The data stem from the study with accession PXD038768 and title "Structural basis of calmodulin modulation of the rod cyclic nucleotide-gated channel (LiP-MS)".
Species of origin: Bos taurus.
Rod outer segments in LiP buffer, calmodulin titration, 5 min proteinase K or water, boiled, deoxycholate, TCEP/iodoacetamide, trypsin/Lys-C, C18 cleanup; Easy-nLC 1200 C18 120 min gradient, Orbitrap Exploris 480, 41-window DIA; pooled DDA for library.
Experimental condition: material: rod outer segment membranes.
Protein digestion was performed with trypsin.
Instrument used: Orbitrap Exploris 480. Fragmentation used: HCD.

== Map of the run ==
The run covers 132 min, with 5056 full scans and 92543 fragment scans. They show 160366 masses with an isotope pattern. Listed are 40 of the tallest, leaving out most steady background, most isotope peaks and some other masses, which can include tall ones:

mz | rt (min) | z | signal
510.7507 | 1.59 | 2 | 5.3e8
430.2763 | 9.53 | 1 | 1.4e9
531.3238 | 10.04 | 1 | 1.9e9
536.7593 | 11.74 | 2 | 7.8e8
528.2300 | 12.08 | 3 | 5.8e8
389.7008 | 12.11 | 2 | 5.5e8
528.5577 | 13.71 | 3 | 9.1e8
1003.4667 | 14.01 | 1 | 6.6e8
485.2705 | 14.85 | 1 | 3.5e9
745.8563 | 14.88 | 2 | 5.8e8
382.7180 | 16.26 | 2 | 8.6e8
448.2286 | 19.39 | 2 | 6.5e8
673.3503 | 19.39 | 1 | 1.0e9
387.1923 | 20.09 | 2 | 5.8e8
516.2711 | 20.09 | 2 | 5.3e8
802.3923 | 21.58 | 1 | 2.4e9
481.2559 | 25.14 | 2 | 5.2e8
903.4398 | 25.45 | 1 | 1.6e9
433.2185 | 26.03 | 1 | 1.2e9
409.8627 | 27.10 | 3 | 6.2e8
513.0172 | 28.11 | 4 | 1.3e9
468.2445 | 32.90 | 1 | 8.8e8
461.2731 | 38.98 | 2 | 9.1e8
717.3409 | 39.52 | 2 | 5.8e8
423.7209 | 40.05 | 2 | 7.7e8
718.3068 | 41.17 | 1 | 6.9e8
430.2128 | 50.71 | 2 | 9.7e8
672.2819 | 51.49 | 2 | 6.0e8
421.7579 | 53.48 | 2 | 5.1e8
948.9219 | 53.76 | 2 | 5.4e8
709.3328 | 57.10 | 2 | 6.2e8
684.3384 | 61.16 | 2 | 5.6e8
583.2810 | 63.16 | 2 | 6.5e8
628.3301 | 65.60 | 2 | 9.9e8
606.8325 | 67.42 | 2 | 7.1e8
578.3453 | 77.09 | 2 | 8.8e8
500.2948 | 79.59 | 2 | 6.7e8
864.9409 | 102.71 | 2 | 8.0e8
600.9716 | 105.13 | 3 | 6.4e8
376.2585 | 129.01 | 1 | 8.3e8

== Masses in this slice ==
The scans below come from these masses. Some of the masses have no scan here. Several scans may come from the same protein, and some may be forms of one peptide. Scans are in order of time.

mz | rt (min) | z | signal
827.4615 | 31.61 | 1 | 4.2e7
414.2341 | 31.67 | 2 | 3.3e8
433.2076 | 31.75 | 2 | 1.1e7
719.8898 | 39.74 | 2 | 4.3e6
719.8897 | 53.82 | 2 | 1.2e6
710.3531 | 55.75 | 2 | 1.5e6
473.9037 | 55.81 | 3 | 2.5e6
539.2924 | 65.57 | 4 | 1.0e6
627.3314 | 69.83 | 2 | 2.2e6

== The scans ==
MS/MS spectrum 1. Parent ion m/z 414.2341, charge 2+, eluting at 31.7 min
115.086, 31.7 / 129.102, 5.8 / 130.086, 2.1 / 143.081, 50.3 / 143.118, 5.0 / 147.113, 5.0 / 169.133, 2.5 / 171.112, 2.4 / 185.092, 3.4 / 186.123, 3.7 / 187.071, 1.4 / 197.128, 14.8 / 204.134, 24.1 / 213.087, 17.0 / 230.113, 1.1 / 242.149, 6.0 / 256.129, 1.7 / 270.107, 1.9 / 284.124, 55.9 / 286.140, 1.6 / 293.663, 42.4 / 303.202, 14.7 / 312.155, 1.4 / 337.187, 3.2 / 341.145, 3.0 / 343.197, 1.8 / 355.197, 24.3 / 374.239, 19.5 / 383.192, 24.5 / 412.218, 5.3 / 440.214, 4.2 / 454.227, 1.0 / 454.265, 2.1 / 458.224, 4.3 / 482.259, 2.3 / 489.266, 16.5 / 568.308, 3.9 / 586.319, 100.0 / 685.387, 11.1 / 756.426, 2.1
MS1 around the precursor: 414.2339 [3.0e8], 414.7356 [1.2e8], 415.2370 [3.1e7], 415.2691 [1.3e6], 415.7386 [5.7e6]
Likeliest peptide: AAVPDAVGK
Confidence in the match: high
Peak annotations:
- 586.32: y6
- 284.12: int PDA
- 143.08: b2
- 293.66: y6^2
- 115.09: a2
- 383.19: int AVPD
- 204.13: y2
- 374.24: y4
- 213.09: int PD
- 489.27: y5
- 197.13: int VP
- 303.20: y3
- 685.39: y7
- 242.15: b3
- 129.10: y1-18
- 143.12: int AV-28
- 147.11: y1
- 440.21: int PDAVG
- 568.31: y6-18
- 186.12: y2-18
- 185.09: int PD-28
- 169.13: int VP-28
- 171.11: int AV
- 756.43: y8
- 130.09: y1-17
- 343.20: y7^2
- 286.14: int DAV
- 187.07: int DA
- 312.16: int VPD
- 454.23: b5

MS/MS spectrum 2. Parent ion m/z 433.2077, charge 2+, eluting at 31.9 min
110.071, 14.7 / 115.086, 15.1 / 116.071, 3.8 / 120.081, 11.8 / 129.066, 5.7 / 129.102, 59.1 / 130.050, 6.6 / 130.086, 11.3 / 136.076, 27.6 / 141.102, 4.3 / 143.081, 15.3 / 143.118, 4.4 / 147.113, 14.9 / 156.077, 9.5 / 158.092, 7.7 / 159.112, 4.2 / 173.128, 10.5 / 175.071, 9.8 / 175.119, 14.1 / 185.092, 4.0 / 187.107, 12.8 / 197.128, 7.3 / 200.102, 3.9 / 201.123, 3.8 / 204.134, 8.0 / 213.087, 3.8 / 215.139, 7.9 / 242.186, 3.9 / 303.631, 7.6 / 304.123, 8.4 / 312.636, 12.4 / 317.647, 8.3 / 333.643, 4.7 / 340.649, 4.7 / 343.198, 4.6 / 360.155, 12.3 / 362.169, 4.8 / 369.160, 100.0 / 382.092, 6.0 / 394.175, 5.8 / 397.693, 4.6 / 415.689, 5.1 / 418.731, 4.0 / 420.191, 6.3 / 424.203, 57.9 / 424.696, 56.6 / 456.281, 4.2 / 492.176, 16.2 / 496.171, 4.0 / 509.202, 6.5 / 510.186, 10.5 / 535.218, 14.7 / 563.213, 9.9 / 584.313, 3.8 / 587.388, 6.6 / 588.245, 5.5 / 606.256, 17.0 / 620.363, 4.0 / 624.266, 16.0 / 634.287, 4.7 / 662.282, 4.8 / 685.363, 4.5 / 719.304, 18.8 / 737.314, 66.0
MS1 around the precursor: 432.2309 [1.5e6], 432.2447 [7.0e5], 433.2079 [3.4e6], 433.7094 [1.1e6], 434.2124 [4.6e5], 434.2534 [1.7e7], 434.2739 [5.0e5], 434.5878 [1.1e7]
Against scan 1, the neutral mass is about 37.95 Da heavier. The peaks in common include that scan's b2, y1 and y2. Moved by the same mass, divided by the ion's charge: that scan's b5 to 492.18, y6 to 624.27, y6^2 to 312.64, y7^2 to 362.17.
Likeliest peptide: AAVPDAVGK + a calcium ion in place of two protons (+37.947 Da) (site open)
Confidence in the match: fairly high
Peak annotations:
- 129.10: y1-18
- 424.20: parent-18^2
- 424.70: parent-17^2
- 719.30: b8
- 606.26: y6-18
- 492.18: b5
- 624.27: y6
- 143.08: b2
- 115.09: a2
- 147.11: y1
- 535.22: a6
- 187.11: y2-17
- 312.64: y6^2
- 130.09: y1-17
- 510.19: y5-17
- 563.21: b6
- 304.12: y6-17^2
- 204.13: y2
- 303.63: y6-18^2
- 509.20: y5-18
- 662.28: b7
- 362.17: y7^2
- 634.29: a7
- 397.69: y8^2

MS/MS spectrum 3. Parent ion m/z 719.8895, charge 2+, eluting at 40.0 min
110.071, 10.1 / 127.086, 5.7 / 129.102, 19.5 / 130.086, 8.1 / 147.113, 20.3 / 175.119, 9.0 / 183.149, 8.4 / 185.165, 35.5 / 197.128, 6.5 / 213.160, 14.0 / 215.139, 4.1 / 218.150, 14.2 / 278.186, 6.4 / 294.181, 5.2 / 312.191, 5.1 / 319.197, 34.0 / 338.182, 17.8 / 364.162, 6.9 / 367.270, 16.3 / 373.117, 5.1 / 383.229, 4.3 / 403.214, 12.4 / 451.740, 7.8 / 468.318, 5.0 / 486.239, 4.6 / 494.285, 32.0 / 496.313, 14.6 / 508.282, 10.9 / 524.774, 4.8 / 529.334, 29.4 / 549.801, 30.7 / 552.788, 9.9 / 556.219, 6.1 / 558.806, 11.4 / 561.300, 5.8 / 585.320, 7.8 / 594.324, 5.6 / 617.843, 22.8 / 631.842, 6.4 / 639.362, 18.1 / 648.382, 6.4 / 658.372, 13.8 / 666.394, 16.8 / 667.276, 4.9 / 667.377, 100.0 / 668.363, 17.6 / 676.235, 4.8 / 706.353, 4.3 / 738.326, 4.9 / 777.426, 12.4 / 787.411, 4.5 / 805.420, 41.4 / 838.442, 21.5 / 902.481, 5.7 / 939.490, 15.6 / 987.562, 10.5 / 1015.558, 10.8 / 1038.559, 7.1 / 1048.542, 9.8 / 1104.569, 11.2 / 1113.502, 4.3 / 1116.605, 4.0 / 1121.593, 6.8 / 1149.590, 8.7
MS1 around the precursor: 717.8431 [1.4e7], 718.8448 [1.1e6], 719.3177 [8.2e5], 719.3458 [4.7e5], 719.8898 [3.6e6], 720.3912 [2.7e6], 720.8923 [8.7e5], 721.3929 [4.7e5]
Likeliest peptide: VIM(cam)VTGDHPITAK
Confidence in the match: medium
Runners-up: (cam)-VIMVTGDHPITAK [very low]
Peak annotations (top candidate):
- 185.17: a2
- 319.20: y3
- 529.33: y5
- 838.44: y8
- 147.11: y1
- 129.10: y1-18
- 666.39: y6
- 939.49: y9
- 218.15: y2
- 213.16: b2
- 110.07: H immonium
- 130.09: y1-17
- 1038.56: y10
- 648.38: y6-18
- 294.18: int PIT-18
- 312.19: int PIT
- 383.23: int PITA

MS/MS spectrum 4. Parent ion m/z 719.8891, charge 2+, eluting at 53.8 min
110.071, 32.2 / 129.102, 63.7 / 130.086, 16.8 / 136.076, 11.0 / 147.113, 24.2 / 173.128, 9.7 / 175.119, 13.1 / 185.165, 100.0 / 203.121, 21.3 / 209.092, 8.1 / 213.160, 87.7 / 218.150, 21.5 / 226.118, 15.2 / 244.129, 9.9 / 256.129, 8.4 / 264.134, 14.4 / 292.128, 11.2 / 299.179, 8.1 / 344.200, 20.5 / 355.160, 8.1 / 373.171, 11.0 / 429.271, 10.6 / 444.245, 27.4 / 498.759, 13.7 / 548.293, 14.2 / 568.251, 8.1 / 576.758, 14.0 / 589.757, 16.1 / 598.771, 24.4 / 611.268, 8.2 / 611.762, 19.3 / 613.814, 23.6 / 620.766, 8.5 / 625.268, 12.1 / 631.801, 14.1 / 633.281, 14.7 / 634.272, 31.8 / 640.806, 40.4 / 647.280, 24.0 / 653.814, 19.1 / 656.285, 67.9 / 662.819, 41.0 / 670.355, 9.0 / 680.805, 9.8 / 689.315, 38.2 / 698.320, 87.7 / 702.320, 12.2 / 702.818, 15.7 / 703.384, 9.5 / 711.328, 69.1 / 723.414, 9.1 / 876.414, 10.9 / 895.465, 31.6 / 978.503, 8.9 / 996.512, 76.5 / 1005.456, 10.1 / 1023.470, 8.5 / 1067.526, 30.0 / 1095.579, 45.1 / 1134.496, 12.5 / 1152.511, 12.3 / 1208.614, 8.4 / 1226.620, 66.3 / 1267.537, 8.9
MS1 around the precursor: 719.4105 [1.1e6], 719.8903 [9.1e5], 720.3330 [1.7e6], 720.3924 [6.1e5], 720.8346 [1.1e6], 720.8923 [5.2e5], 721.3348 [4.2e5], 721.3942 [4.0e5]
Likeliest peptide: VIMVTGDH(cam)PITAK
Confidence in the match: medium
Peak annotations:
- 185.17: a2
- 213.16: b2
- 996.51: y9
- 1226.62: y11
- 129.10: y1-18
- 1095.58: y10
- 110.07: H immonium
- 895.47: y8
- 147.11: y1
- 613.81: y11^2
- 218.15: y2
- 344.20: b3
- 130.09: y1-17
- 548.29: y10^2
- 498.76: y9^2
- 373.17: int VTGD
- 723.41: y6
- 670.36: y12^2
- 978.50: y9-18
- 1208.61: y11-18

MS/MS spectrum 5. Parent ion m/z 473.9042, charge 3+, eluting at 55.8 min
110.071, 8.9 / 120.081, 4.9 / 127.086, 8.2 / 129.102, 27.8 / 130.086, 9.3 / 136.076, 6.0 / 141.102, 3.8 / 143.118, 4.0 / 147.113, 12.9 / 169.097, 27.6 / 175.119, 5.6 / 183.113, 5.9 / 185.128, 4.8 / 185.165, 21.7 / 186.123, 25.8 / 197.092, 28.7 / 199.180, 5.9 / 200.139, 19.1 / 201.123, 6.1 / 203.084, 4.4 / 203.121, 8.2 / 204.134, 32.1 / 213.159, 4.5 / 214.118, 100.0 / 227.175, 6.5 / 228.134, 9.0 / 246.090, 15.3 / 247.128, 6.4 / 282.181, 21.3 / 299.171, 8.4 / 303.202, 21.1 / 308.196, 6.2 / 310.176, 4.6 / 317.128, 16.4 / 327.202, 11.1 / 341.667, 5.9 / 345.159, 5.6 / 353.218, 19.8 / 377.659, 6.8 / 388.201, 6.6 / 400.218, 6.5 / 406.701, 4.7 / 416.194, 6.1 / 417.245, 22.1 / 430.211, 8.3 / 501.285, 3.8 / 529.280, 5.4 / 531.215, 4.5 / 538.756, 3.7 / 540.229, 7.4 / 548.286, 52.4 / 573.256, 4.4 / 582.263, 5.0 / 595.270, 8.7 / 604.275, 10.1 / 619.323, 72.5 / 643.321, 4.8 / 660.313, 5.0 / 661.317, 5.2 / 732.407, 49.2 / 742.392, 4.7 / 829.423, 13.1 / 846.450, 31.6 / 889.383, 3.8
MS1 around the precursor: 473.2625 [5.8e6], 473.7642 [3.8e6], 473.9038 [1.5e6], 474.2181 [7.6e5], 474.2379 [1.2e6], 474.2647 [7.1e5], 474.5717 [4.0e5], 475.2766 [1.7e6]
Likeliest peptide: VIMVTGDHPITAK and a calcium ion in place of two protons (+37.947 Da), position not fixed by the fragments
Confidence in the match: low
Peak annotations:
- 129.10: y1-18
- 185.17: a2
- 200.14: y2-18
- 147.11: y1
- 604.28: y11^2
- 130.09: y1-17
- 110.07: H immonium
- 595.27: y11-18^2
- 201.12: y2-17
- 213.16: b2
- 538.76: y10^2

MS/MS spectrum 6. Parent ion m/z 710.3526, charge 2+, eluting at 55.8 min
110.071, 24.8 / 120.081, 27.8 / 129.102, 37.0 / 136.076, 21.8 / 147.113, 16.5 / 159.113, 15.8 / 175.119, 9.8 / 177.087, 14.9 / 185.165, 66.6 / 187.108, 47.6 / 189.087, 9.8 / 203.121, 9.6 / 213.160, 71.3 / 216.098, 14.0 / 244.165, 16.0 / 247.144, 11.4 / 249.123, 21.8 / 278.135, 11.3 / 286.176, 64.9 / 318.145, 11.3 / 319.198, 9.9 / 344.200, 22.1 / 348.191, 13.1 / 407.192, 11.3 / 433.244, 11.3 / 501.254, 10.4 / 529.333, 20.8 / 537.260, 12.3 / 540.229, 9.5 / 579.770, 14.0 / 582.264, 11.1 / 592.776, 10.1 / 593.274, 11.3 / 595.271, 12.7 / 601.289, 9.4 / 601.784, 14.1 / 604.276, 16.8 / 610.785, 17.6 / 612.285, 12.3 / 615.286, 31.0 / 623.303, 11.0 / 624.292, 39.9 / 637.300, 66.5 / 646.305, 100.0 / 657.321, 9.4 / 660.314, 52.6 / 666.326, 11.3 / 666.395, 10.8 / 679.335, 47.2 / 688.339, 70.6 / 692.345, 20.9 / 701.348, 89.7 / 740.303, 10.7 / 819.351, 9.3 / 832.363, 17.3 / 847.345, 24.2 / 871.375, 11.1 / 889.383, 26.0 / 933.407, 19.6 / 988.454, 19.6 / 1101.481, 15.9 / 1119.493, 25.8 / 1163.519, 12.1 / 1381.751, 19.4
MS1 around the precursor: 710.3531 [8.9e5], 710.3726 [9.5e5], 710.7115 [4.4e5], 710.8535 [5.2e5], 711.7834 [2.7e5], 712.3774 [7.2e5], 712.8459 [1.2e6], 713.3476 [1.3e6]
Likeliest peptide: VIMVTGDHPITAK + a calcium ion in place of two protons (+37.947 Da) (site open)
Confidence in the match: fairly high
Peak annotations:
- 701.35: parent-18^2
- 213.16: b2
- 185.17: a2
- 637.30: b12^2
- 286.18: int ITA
- 129.10: y1-18
- 110.07: H immonium
- 344.20: b3
- 529.33: y5
- 604.28: y11^2
- 147.11: y1
- 601.78: b11^2
- 595.27: y11-18^2
- 593.27: b11-18^2 iso1
- 666.40: y6
- 592.78: b11-18^2
- 319.20: y3

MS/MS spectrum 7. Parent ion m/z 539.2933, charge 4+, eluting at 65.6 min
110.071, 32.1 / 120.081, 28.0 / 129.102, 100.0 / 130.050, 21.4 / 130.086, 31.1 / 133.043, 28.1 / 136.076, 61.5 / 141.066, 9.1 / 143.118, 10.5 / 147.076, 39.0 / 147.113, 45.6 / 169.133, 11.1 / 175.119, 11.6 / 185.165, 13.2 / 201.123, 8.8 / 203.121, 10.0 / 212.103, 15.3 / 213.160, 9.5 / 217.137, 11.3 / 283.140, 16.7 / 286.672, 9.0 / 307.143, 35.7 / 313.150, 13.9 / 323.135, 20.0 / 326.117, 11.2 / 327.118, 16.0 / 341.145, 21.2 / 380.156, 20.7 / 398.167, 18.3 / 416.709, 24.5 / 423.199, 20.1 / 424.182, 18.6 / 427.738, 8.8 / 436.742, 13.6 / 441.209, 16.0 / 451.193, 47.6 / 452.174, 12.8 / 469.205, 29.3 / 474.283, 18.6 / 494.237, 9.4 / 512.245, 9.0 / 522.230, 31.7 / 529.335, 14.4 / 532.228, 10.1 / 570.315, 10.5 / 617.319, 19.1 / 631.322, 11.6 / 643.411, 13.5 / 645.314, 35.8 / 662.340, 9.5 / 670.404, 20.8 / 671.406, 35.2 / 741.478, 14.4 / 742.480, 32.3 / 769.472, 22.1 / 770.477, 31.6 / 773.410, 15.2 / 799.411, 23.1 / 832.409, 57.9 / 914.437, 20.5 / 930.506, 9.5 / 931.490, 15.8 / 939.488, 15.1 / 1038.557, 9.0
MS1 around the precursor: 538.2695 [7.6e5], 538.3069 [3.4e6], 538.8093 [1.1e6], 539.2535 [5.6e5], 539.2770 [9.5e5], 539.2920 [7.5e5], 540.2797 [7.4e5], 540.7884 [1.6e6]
Likeliest peptide: C(cam)RSAGIKVIMVTGDHPITAK
Confidence in the match: fairly high
Peak annotations:
- 129.10: y1-18
- 147.11: y1
- 645.31: b6
- 110.07: H immonium
- 130.09: y1-17
- 133.04: a1
- 617.32: a6
- 773.41: b7
- 939.49: y9
- 529.34: y5
- 436.74: b8^2
- 532.23: b5
- 1038.56: y10
- 427.74: b8-18^2
- 201.12: y2-17

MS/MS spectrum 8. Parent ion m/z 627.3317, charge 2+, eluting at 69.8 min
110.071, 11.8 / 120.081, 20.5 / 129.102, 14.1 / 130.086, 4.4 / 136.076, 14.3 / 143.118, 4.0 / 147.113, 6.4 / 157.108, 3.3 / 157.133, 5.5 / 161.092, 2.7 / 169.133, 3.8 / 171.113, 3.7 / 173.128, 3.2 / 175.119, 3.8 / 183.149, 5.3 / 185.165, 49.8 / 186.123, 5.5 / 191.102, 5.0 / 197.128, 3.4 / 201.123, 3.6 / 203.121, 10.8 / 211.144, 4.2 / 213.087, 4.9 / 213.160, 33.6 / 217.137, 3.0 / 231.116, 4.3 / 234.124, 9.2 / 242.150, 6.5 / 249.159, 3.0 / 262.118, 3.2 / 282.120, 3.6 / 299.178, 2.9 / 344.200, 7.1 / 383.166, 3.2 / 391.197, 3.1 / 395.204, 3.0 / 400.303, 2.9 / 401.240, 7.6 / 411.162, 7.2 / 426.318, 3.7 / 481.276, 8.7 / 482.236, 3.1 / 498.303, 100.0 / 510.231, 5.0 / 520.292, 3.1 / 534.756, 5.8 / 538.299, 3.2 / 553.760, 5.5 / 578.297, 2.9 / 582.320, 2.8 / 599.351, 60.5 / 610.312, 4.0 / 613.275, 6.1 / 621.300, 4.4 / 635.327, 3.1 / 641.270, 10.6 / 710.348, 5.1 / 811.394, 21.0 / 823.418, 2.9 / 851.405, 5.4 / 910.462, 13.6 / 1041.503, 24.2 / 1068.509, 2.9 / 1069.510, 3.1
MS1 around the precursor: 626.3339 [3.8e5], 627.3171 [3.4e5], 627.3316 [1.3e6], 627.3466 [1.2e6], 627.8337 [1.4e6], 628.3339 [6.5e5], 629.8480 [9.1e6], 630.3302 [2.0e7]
Likeliest peptide: VIMVTGDHPITA
Confidence in the match: high
Peak annotations:
- 185.17: a2
- 213.16: b2
- 1041.50: y10
- 811.39: y8
- 910.46: y9
- 110.07: H immonium
- 401.24: y4
- 411.16: int TGDH
- 344.20: b3
- 710.35: y7
- 191.10: y2
- 538.30: y5
- 520.29: y5-18

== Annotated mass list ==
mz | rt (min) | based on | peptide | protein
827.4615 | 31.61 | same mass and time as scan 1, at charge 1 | AAVPDAVGK | ATP1A1 (or a close relative)
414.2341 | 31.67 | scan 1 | AAVPDAVGK | ATP1A1 (or a close relative)
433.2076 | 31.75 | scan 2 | AAVPDAVGK with a calcium ion in place of two protons (+37.947 Da) (unlocalised) | ATP1A1 (or a close relative)
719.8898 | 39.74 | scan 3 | VIM(cam)VTGDHPITAK (site uncertain) | ATP1A1 (or a close relative)
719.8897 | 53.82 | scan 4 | VIMVTGDH(cam)PITAK (uncertain) | ATP1A1 (or a close relative), if the peptide is right
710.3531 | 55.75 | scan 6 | VIMVTGDHPITAK, carrying a calcium ion in place of two protons (+37.947 Da) at an undetermined site | ATP1A1 (or a close relative)
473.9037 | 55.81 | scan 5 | VIMVTGDHPITAK and a calcium ion in place of two protons (+37.947 Da), position not fixed by the fragments (only a guess) | ATP1A1 (or a close relative), if the peptide is right
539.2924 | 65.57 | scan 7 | C(cam)RSAGIKVIMVTGDHPITAK | ATP1A1 (or a close relative)
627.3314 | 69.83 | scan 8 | VIMVTGDHPITA | ATP1A1 (or a close relative)

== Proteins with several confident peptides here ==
- Scans 1, 2, 3, 6, 7 and 8: 4 peptides of Sodium/potassium-transporting ATPase subunit alpha-1 (ATP1A1, Q08DA1). These scans cover residues 595-623 of its 1021 residues. Each could also come from a close relative. Scans 4 and 5 may belong here too.